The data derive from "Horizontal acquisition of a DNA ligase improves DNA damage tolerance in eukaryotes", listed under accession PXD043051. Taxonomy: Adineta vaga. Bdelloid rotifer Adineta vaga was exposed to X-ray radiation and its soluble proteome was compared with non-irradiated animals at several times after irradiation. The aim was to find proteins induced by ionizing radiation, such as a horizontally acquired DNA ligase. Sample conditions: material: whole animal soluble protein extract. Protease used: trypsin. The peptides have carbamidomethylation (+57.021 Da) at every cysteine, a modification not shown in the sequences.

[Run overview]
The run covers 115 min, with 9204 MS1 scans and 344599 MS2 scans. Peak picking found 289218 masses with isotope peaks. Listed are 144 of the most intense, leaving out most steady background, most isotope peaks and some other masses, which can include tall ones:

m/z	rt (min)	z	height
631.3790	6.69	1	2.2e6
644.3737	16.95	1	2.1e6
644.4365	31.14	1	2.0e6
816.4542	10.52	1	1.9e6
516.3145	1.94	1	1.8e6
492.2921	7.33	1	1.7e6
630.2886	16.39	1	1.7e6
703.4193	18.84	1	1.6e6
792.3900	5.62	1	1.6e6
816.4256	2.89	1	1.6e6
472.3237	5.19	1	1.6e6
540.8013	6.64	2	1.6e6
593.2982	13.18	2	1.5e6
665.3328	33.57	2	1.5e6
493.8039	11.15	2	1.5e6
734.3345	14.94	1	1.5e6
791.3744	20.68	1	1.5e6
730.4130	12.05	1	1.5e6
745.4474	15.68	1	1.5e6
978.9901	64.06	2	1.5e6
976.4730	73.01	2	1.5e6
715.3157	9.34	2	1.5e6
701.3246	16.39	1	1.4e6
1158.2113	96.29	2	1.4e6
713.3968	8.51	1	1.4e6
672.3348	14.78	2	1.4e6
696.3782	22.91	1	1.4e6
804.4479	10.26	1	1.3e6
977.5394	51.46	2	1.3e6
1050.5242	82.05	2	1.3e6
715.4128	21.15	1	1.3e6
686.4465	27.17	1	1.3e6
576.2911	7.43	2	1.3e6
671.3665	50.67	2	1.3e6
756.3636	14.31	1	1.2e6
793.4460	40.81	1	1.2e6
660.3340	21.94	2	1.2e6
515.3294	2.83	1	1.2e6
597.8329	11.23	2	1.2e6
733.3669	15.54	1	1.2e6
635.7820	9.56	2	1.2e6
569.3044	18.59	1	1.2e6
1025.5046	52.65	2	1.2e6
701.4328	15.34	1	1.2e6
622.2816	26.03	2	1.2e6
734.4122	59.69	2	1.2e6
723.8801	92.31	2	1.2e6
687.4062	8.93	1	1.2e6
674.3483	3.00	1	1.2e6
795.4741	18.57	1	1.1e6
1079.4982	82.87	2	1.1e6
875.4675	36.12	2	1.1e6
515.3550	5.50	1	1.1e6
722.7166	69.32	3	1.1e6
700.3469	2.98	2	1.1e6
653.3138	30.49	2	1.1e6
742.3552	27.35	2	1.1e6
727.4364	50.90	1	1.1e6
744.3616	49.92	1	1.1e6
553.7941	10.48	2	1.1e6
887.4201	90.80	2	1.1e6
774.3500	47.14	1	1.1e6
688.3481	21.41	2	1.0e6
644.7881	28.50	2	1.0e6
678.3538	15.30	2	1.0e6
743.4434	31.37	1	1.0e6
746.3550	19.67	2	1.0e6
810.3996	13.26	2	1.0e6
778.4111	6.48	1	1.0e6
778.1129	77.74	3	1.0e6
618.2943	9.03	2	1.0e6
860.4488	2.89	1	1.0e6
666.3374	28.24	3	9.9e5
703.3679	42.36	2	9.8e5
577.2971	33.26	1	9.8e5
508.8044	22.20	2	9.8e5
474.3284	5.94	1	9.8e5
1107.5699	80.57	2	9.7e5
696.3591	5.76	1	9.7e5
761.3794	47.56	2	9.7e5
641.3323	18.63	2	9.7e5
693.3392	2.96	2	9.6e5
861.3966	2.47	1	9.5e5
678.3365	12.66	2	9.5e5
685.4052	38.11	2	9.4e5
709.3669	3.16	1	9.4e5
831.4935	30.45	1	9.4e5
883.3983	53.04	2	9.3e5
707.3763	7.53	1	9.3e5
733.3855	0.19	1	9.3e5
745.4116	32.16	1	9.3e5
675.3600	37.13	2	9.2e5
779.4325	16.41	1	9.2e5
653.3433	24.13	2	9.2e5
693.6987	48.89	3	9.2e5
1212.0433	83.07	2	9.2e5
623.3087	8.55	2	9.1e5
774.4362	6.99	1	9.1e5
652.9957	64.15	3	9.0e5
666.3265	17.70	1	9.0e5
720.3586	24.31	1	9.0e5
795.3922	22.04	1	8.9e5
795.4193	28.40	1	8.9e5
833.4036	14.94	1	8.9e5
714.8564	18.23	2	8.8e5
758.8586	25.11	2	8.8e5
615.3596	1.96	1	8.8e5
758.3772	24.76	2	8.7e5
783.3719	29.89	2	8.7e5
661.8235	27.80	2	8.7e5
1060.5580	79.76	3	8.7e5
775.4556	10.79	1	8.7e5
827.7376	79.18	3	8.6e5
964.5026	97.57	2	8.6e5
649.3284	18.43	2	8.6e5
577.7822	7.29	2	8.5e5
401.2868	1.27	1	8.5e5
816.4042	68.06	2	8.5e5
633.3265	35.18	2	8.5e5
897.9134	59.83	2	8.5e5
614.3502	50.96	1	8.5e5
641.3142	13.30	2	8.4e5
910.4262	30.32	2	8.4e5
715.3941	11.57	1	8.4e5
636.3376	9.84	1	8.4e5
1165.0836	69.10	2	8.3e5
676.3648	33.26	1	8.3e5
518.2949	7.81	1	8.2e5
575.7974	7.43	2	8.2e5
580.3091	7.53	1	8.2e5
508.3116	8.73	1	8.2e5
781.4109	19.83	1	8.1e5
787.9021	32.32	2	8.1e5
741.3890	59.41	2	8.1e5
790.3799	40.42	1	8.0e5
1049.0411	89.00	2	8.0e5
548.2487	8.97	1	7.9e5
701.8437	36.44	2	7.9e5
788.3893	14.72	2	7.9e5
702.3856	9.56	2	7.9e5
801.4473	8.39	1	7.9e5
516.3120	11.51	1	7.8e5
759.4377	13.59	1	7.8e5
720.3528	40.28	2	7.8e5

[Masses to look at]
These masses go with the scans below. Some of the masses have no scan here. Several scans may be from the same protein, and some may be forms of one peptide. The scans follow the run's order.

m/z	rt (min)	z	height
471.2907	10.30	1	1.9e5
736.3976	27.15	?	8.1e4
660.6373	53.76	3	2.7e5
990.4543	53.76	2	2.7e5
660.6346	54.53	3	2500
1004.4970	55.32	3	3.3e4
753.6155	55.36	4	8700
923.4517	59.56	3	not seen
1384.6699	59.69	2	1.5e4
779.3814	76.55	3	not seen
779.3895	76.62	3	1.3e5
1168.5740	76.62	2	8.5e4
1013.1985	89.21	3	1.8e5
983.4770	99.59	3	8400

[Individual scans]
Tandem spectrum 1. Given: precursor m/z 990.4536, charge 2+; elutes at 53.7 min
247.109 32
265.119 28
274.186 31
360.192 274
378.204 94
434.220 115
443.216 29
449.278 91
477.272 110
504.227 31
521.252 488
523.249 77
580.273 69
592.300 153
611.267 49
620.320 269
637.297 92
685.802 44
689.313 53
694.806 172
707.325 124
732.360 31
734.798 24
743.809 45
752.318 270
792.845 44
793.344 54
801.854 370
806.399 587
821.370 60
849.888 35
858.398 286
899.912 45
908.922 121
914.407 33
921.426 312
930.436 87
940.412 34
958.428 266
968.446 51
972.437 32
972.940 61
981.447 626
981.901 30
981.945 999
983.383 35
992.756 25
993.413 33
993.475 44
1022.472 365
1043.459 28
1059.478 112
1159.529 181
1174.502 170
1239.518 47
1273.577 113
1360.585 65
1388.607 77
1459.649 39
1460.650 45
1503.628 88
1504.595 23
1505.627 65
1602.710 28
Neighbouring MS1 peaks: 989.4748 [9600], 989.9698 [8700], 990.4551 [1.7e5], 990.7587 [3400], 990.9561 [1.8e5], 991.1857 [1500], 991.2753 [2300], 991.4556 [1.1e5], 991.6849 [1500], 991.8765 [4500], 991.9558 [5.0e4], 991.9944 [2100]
Call: YTIVDDNHTDWVSCVR - near certain
Source protein: a variant or close relative of Small ribosomal subunit protein RACK1 (BJG266_LOCUS23720, A0A816CL93, Adineta steineri)
Labelled peaks:
- p-NH3++, 981.95
- p-H2O++, 981.45
- y6, 806.40
- y4, 521.25
- y13++, 801.85
- y8, 1022.47
- y7, 921.43
- y14++, 858.40
- b3-H2O, 360.19
- y12++, 752.32
- y5, 620.32
- b8, 958.43
- y9, 1159.53
- y11++, 694.81
- b10, 1174.50
- b5, 592.30
- b6, 707.33
- y15++, 908.92
- y3, 434.22
- y10, 1273.58
- b9, 1059.48
- b4, 477.27
- b3, 378.20
- y10++, 637.30
- a4, 449.28
- y12, 1503.63
- a8, 930.44
- y11, 1388.61
- y9++, 580.27
- b11, 1360.59
- b7, 821.37
- y13-NH3++, 793.34
- b6-H2O, 689.31
- y12-NH3++, 743.81
- y15-H2O++, 899.91
- b12 M+1, 1460.65
- y13-H2O++, 792.85
- y11-H2O++, 685.80
- b12, 1459.65
- y14-NH3++, 849.89
- b8-H2O, 940.41
- b2-H2O, 247.11
- y2, 274.19
- y4-NH3, 504.23
- int(IVDD), 443.22
- b2, 265.12
- y13, 1602.71

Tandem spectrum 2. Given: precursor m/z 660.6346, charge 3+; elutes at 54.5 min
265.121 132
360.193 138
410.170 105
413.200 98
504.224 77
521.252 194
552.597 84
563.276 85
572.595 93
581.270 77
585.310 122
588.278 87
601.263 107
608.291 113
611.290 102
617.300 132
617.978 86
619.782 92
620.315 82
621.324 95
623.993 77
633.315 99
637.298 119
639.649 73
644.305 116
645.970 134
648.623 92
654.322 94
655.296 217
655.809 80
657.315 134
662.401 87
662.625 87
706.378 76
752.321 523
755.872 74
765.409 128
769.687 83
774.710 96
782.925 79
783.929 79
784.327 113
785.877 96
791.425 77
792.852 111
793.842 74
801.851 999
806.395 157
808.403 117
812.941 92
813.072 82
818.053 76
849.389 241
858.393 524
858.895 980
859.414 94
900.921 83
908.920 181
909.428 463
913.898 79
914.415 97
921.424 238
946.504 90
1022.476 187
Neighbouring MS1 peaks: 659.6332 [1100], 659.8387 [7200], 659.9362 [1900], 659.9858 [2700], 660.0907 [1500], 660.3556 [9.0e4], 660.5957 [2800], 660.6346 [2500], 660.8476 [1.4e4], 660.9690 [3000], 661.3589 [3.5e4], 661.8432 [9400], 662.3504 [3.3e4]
The same neutral mass as scan 1, in a different charge state. Shared peaks include that scan's y6, y7, y8, y10++, y12++, y13++, y14++ and y15++.
Call: YTIVDDNHTDWVSCVR - near certain
Source protein: a variant or close relative of Small ribosomal subunit protein RACK1 (BJG266_LOCUS23720, A0A816CL93, Adineta steineri)
Labelled peaks:
- y13++, 801.85
- y14++ M+1, 858.90
- y14++, 858.39
- y12++, 752.32
- y14-H2O++, 849.39
- y7, 921.42
- y4, 521.25
- y8, 1022.48
- y15++, 908.92
- y6, 806.40
- b3-H2O, 360.19
- b2, 265.12
- y10++, 637.30
- y13-H2O++, 792.85
- y5, 620.32
- y4-NH3, 504.22

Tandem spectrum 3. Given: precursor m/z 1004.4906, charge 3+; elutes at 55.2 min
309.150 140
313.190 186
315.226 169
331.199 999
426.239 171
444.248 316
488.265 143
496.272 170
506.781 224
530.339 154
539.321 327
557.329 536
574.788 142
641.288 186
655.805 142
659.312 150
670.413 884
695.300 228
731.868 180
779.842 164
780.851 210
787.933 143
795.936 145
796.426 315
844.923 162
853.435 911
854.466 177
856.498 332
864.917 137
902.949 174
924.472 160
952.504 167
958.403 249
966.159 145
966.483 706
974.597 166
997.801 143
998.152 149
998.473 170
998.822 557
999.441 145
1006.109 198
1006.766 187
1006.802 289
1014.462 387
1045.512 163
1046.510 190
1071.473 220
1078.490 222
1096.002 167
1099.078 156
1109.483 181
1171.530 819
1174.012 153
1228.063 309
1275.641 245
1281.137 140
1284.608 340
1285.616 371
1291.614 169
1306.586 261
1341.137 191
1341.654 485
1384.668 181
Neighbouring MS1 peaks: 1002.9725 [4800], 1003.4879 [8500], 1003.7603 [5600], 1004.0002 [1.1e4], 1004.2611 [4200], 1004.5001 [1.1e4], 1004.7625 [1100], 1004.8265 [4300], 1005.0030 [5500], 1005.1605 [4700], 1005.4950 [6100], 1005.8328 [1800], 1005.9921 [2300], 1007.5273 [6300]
Call: DKSIIIWQLNNQHDPTGESTSCGVPSK - near certain
Source protein: a variant or close relative of Small ribosomal subunit protein RACK1 (BJG266_LOCUS23720, A0A816CL93, Adineta steineri)
Labelled peaks:
- y3, 331.20
- b14++, 853.44
- b6, 670.41
- y21++, 1171.53
- p-NH3+++, 998.82
- b5, 557.33
- y19++, 1014.46
- y23++, 1284.61
- b7, 856.50
- b5-H2O, 539.32
- b4, 444.25
- y22++, 1228.06
- y13, 1306.59
- y20++, 1078.49
- b24++, 1341.14
- y3-H2O, 313.19
- y25++, 1384.67
- b4-H2O, 426.24
- p-H2O+++, 998.47
- b23++, 1291.61
- b16++, 952.50
- y15++, 779.84
- b18++, 1045.51
- b14-NH3++, 844.92
- b13++, 795.94

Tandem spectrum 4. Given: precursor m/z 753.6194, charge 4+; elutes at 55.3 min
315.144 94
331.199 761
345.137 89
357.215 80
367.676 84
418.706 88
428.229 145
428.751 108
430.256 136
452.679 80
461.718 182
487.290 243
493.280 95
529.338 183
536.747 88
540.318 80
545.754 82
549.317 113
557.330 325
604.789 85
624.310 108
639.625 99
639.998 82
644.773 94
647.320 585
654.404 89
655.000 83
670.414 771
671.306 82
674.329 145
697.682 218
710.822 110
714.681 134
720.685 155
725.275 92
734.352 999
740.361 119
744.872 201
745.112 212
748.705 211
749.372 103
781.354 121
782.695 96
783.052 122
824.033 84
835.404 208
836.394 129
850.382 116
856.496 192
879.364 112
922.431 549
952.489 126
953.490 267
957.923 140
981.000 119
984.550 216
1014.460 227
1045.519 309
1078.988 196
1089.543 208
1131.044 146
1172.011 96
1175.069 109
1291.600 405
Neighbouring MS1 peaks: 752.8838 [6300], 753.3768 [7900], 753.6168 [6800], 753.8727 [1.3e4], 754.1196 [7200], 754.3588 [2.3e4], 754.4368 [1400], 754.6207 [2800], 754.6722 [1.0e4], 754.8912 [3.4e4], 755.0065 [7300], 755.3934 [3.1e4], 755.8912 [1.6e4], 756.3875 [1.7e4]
Same neutral mass as scan 3, in a different charge state and at about the same time. Recurring here: scan 3's b5, b6, b7, b16++, b18++, b23++, y3 and y19++.
Call: DKSIIIWQLNNQHDPTGESTSCGVPSK - near certain
Source protein: a variant or close relative of Small ribosomal subunit protein RACK1 (BJG266_LOCUS23720, A0A816CL93, Adineta steineri)
Labelled peaks:
- y7, 734.35
- b6, 670.41
- y3, 331.20
- y6, 647.32
- y9, 922.43
- b23++, 1291.60
- b5, 557.33
- b18++, 1045.52
- y5, 487.29
- y19++, 1014.46
- b8, 984.55
- y8, 835.40
- b7, 856.50
- a5, 529.34
- y9++, 461.72
- b20-NH3++, 1131.04
- int(IWQ), 428.23
- y18++, 957.92
- b16++, 952.49
- y21+++, 781.35
- b17++, 981.00
- b9++, 549.32
- b7++, 428.75
- p-NH3++++, 749.37
- int(WQ), 315.14
- y7++, 367.68
- b9-H2O++, 540.32

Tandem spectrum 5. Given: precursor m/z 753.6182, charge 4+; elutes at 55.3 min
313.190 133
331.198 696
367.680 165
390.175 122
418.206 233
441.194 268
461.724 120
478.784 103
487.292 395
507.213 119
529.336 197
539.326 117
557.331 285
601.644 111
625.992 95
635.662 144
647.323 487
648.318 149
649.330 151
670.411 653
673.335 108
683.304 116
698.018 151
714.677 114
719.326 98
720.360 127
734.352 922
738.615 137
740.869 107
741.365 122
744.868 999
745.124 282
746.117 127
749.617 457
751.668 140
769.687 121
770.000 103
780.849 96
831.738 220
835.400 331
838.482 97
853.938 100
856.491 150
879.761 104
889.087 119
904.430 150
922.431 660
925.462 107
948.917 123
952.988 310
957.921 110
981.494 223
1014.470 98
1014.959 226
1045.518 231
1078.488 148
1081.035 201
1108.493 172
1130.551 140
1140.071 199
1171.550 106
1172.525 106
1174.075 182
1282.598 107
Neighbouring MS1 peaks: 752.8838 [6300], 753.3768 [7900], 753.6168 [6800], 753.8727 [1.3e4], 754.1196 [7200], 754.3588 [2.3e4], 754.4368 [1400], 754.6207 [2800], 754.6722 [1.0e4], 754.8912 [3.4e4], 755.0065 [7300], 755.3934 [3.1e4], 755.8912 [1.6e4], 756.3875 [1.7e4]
The same precursor as scan 4 and at about the same time. Shared peaks include scan 4's y6, y7, y7++, y8, y9, y9++, y18++ and y19++.
Call: DKSIIIWQLNNQHDPTGESTSCGVPSK - near certain
Source protein: a variant or close relative of Small ribosomal subunit protein RACK1 (BJG266_LOCUS23720, A0A816CL93, Adineta steineri)
Labelled peaks:
- y7, 734.35
- y3, 331.20
- y9, 922.43
- b6, 670.41
- y6, 647.32
- y5, 487.29
- y8, 835.40
- b5, 557.33
- y8++, 418.21
- b18++, 1045.52
- a5, 529.34
- b21-H2O++, 1174.08
- y11, 1108.49
- y7++, 367.68
- b7, 856.49
- y9-H2O, 904.43
- y20++, 1078.49
- b20-H2O++, 1130.55
- y3-H2O, 313.19
- y18-H2O++, 948.92
- y9++, 461.72
- b5-H2O, 539.33
- b15+++, 601.64
- y18++, 957.92
- b23-H2O++, 1282.60
- y21++, 1171.55
- y19++, 1014.47
- y20+++, 719.33
- b7-H2O, 838.48

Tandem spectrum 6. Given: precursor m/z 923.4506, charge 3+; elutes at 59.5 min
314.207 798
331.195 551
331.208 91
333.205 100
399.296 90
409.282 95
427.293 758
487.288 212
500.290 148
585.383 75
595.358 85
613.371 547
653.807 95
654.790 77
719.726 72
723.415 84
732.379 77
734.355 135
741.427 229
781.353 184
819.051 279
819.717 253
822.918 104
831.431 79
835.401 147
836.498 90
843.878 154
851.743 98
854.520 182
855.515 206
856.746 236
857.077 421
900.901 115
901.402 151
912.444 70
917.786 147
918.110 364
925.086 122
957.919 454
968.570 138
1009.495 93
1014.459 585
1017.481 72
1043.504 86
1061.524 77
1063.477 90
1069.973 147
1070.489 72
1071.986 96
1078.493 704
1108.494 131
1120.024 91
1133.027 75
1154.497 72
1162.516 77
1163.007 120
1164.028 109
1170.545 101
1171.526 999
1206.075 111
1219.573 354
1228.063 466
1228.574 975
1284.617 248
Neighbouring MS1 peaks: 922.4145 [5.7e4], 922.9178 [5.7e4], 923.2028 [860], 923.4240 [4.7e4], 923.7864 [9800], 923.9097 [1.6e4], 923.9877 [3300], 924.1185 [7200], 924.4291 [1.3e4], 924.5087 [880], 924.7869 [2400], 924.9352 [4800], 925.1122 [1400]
Relative to scan 5, the neutral mass is about 243.11 Da lighter. Recurring here: that scan's y5, y7, y8, y11, y18++, y19++, y20++ and y21++. Moved by the same mass: scan 5's b6 to 427.29 (b4 here), b7 to 613.37 (b5 here).
Call: SIIIWQLNNQHDPTGESTSCGVPSK - near certain
Source protein: a variant or close relative of Small ribosomal subunit protein RACK1 (BJG266_LOCUS23720, A0A816CL93, Adineta steineri)
Labelled peaks:
- y21++, 1171.53
- y22++ M+1, 1228.57
- b3, 314.21
- b4, 427.29
- y20++, 1078.49
- y19++, 1014.46
- y3, 331.20
- b5, 613.37
- y22++, 1228.06
- y18++, 957.92
- y23+++ M+1, 857.08
- b22++, 1219.57
- y22+++, 819.05
- y23++, 1284.62
- y23+++, 856.75
- b6, 741.43
- y5, 487.29
- b7, 854.52
- y16++, 843.88
- y17++ M+1, 901.40
- y20-NH3++, 1069.97
- y8, 835.40
- p-NH3+++, 917.79
- b8, 968.57
- y7, 734.36
- y11, 1108.49
- y21-NH3++, 1163.01
- y17++, 900.90
- b4-H2O, 409.28
- y13++, 653.81
- b18-NH3++, 1009.50
- a4, 399.30
- b7-H2O, 836.50
- b5-H2O, 595.36
- b6-H2O, 723.42
- b19++, 1061.52
- y21-H2O++, 1162.52
- b20-NH3++, 1133.03

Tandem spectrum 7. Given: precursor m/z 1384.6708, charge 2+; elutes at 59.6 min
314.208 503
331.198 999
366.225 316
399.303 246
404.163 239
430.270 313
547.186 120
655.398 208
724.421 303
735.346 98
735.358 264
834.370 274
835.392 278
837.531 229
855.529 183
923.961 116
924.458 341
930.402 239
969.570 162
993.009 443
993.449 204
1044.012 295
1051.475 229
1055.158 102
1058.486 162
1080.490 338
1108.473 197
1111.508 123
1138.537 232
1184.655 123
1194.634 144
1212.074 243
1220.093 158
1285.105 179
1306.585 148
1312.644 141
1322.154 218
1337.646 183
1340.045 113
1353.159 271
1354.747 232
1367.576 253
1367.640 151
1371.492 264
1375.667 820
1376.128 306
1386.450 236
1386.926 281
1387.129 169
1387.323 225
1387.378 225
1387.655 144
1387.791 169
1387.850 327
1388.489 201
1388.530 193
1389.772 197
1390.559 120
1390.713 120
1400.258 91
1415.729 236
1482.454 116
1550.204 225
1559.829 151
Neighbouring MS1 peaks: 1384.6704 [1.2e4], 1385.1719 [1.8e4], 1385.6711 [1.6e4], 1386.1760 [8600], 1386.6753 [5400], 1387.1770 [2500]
The same neutral mass as scan 6, at another charge and at about the same time. Recurring here: scan 6's b3, y3, y8 and y11.
Call: SIIIWQLNNQHDPTGESTSCGVPSK - very likely
Source protein: a variant or close relative of Small ribosomal subunit protein RACK1 (BJG266_LOCUS23720, A0A816CL93, Adineta steineri)
Labelled peaks:
- y3, 331.20
- p-H2O++, 1375.67
- b3, 314.21
- y4, 430.27
- y8, 835.39
- int(SCGV), 404.16
- y10, 1051.48
- y11, 1108.47
- y13, 1306.59
- b16++, 923.96

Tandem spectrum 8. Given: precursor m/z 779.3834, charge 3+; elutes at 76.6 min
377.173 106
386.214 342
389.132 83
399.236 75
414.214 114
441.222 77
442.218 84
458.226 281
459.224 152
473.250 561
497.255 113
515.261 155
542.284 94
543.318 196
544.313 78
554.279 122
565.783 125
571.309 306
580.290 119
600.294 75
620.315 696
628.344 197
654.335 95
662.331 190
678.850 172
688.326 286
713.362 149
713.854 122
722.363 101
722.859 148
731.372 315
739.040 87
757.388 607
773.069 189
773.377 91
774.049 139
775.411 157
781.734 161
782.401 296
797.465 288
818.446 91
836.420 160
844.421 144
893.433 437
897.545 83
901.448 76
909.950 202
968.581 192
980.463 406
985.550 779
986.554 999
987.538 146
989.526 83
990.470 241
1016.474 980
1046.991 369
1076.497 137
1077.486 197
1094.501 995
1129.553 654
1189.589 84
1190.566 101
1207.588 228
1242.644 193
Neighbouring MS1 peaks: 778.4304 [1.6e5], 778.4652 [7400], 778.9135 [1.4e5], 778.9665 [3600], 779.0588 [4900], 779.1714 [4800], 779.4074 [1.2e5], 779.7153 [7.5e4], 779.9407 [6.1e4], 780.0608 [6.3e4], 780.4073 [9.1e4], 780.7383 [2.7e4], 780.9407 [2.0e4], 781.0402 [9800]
Call: HLYTLESGDIINSLCFSPNR - near certain
Source protein: a variant or close relative of Small ribosomal subunit protein RACK1 (BJG266_LOCUS23720, A0A816CL93, Adineta steineri)
Labelled peaks:
- y9, 1094.50
- b9, 1016.47
- y5, 620.32
- b10, 1129.55
- b6, 757.39
- y4, 473.25
- y7, 893.43
- y8, 980.46
- y3, 386.21
- y10, 1207.59
- y9-NH3, 1077.49
- b5, 628.34
- b11, 1242.64
- b12++, 678.85
- b4, 515.26
- b13-H2O++, 713.36
- b13++ M+1, 722.86
- b7, 844.42
- y9-H2O, 1076.50
- b13-NH3++, 713.85
- b3, 414.21
- b4-H2O, 497.26
- b13++, 722.36
- y10-NH3, 1190.57
- p-H2O+++, 773.38
- y10-H2O, 1189.59
- b8-H2O++, 442.22
- int(ESGD), 389.13
- b8, 901.45
Apparently also in the isolation window: LTDQLPLIIVCDR (2+, m/z 778.43): b4 458.23, b5 571.31, y5 662.33, y6 775.41, y8 985.55

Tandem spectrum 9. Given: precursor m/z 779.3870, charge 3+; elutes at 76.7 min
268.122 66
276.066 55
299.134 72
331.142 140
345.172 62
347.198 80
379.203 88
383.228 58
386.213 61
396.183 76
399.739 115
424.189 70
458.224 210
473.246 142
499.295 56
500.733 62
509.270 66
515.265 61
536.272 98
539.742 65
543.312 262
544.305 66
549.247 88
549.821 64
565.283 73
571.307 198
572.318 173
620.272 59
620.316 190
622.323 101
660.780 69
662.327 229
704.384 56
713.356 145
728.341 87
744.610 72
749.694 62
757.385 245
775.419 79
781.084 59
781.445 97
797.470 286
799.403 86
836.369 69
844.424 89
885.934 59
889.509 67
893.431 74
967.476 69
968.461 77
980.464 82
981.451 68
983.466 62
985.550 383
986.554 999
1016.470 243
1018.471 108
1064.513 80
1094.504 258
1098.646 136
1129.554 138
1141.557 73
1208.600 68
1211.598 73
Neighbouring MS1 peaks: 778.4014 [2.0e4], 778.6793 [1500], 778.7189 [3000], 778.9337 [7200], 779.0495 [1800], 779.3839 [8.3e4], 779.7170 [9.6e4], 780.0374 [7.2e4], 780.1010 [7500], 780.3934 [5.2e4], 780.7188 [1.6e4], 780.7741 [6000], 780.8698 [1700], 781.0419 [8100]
Same precursor as scan 8 and at about the same time. Shared peaks include scan 8's b9, b10, y3, y4, y5, y7, y8 and y9.
Call: HLYTLESGDIINSLCFSPNR - near certain
Source protein: a variant or close relative of Small ribosomal subunit protein RACK1 (BJG266_LOCUS23720, A0A816CL93, Adineta steineri)
Labelled peaks:
- y9, 1094.50
- b6, 757.39
- b9, 1016.47
- y5, 620.32
- b13-H2O++, 713.36
- y4, 473.25
- b10, 1129.55
- b7, 844.42
- b6++, 379.20
- y8, 980.46
- y7, 893.43
- b10++, 565.28
- int(SPN), 299.13
- y3, 386.21
- b4, 515.27
Apparently also in the isolation window: LTDQLPLIIVCDR (2+, m/z 778.43): b4 458.22, y4 549.25, b5 571.31, y5 662.33, y6 775.42, b7 781.45, y8 985.55

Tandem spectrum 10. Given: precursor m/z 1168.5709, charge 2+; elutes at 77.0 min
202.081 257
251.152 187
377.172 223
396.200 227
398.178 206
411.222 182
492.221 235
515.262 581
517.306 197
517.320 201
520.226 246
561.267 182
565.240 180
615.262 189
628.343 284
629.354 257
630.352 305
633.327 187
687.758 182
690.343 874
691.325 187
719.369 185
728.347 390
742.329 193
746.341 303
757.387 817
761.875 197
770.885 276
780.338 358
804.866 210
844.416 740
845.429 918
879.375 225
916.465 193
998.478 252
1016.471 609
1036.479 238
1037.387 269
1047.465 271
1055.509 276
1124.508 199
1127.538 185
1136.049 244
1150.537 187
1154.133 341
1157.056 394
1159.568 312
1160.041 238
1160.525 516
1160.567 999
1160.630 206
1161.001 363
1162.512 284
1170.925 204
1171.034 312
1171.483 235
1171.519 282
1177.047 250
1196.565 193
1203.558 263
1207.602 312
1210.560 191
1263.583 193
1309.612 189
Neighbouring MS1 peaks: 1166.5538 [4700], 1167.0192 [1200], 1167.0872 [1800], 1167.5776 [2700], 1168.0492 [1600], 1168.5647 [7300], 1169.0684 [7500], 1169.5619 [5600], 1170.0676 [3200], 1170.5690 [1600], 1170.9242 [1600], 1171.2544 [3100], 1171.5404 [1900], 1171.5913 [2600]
Same neutral mass as scan 8, in a different charge state and at about the same time. Recurring here: scan 8's b4, b5, b6, b7, b9 and y10.
Call: HLYTLESGDIINSLCFSPNR - very likely
Source protein: a variant or close relative of Small ribosomal subunit protein RACK1 (BJG266_LOCUS23720, A0A816CL93, Adineta steineri)
Labelled peaks:
- b6, 757.39
- b7, 844.42
- b9, 1016.47
- b4, 515.26
- y6, 780.34
- p-H2O++, 1159.57
- y10, 1207.60
- b5, 628.34
- p-NH3++, 1160.04
- b3-H2O, 396.20
- b2, 251.15

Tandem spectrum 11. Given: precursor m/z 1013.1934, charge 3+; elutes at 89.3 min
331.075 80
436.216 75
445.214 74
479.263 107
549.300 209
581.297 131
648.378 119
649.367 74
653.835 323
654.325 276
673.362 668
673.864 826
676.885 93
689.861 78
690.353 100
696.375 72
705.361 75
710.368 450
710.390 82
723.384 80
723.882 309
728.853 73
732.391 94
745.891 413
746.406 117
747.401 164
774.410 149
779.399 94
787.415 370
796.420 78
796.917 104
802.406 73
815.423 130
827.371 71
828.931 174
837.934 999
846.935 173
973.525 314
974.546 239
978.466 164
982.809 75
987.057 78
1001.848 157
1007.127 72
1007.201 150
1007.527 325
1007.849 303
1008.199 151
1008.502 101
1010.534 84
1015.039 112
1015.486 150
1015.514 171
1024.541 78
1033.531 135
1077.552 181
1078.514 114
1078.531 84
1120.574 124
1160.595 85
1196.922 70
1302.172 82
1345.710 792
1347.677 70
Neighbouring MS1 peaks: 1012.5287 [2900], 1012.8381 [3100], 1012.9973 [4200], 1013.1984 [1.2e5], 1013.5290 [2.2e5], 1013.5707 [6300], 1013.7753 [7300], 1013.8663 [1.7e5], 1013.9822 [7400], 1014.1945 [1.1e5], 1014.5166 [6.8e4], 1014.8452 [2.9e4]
Call: GVLVGHNDWVTQIATTPQFPDIVLSSSR - very likely
Source protein: a variant or close relative of Small ribosomal subunit protein RACK1 (BJG266_LOCUS23720, A0A816CL93, Adineta steineri)
Labelled peaks:
- b16-H2O++, 837.93
- y12++ M+1, 673.86
- y12, 1345.71
- y12++, 673.36
- b13++, 710.37
- b14++, 745.89
- b15-H2O++, 787.42
- p-NH3+++, 1007.53
- b12++, 653.84
- y9, 973.53
- y13++, 723.88
- y5, 549.30
- b10, 1077.55
- b16++, 846.94
- b9, 978.47
- p-H2O+++, 1007.20
- y14++, 774.41
- b11-NH3++, 581.30
- y6, 648.38
- b15++ M+1, 796.92
- b11-H2O, 1160.60
- b15++, 796.42
- y4, 436.22

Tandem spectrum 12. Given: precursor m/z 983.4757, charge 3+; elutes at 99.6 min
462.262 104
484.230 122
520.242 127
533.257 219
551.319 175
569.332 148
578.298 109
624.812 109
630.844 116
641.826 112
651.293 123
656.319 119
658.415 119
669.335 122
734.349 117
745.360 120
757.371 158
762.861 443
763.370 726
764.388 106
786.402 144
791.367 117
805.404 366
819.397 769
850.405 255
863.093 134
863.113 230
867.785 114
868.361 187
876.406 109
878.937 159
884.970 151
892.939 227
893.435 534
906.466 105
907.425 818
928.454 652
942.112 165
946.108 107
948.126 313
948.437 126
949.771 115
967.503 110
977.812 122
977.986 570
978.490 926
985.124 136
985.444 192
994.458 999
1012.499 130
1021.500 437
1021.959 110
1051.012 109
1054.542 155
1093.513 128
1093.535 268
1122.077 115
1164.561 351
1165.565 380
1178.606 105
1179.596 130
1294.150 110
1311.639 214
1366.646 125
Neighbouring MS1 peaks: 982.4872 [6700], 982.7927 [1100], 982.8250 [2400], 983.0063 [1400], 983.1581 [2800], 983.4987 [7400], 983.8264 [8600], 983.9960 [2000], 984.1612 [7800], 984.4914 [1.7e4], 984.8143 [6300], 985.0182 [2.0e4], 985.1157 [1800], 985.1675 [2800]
Call: GHSHFVSDVVISSDGLFAVSGSWDSSLR - very likely
Source protein: a variant or close relative of Small ribosomal subunit protein RACK1 (BJG266_LOCUS23720, A0A816CL93, Adineta steineri)
Labelled peaks:
- y9, 994.46
- b19++ M+1, 978.49
- y8, 907.43
- b16++, 819.40
- y6, 763.37
- b18++, 928.45
- b19++, 977.99
- b15++, 762.86
- b20++, 1021.50
- y11 M+1, 1165.57
- y11, 1164.56
- y10, 1093.54
- y7, 850.41
- b17++, 892.94
- b10++, 533.26
- y12, 1311.64
- b20-H2O++, 1012.50
- b9-H2O, 948.44
- p-NH3+++, 977.81
- y6-H2O, 745.36
- y12++, 656.32
- b14++, 734.35
- b11, 1178.61
- y4, 462.26

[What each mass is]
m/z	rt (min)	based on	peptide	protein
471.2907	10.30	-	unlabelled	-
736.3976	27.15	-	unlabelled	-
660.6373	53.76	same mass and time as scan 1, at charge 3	YTIVDDNHTDWVSCVR	a variant or close relative of Small ribosomal subunit protein RACK1 (A0A816CL93)
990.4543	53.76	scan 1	YTIVDDNHTDWVSCVR	a variant or close relative of Small ribosomal subunit protein RACK1 (A0A816CL93)
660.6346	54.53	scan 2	YTIVDDNHTDWVSCVR	a variant or close relative of Small ribosomal subunit protein RACK1 (A0A816CL93)
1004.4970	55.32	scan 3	DKSIIIWQLNNQHDPTGESTSCGVPSK	a variant or close relative of Small ribosomal subunit protein RACK1 (A0A816CL93)
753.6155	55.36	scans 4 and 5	DKSIIIWQLNNQHDPTGESTSCGVPSK	a variant or close relative of Small ribosomal subunit protein RACK1 (A0A816CL93)
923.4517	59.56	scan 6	SIIIWQLNNQHDPTGESTSCGVPSK	a variant or close relative of Small ribosomal subunit protein RACK1 (A0A816CL93)
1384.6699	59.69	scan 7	SIIIWQLNNQHDPTGESTSCGVPSK	a variant or close relative of Small ribosomal subunit protein RACK1 (A0A816CL93)
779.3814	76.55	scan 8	HLYTLESGDIINSLCFSPNR	a variant or close relative of Small ribosomal subunit protein RACK1 (A0A816CL93)
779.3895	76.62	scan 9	HLYTLESGDIINSLCFSPNR	a variant or close relative of Small ribosomal subunit protein RACK1 (A0A816CL93)
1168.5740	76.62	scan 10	HLYTLESGDIINSLCFSPNR	a variant or close relative of Small ribosomal subunit protein RACK1 (A0A816CL93)
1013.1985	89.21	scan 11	GVLVGHNDWVTQIATTPQFPDIVLSSSR	a variant or close relative of Small ribosomal subunit protein RACK1 (A0A816CL93)
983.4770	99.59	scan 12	GHSHFVSDVVISSDGLFAVSGSWDSSLR	a variant or close relative of Small ribosomal subunit protein RACK1 (A0A816CL93)

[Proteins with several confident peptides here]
- Scans 1, 2, 3, 4, 5, 6, 7, 8, 9, 10, 11 and 12: 6 peptides of Small ribosomal subunit protein RACK1 (BJG266_LOCUS23720, A0A816CL93, Adineta steineri) or of its close relatives.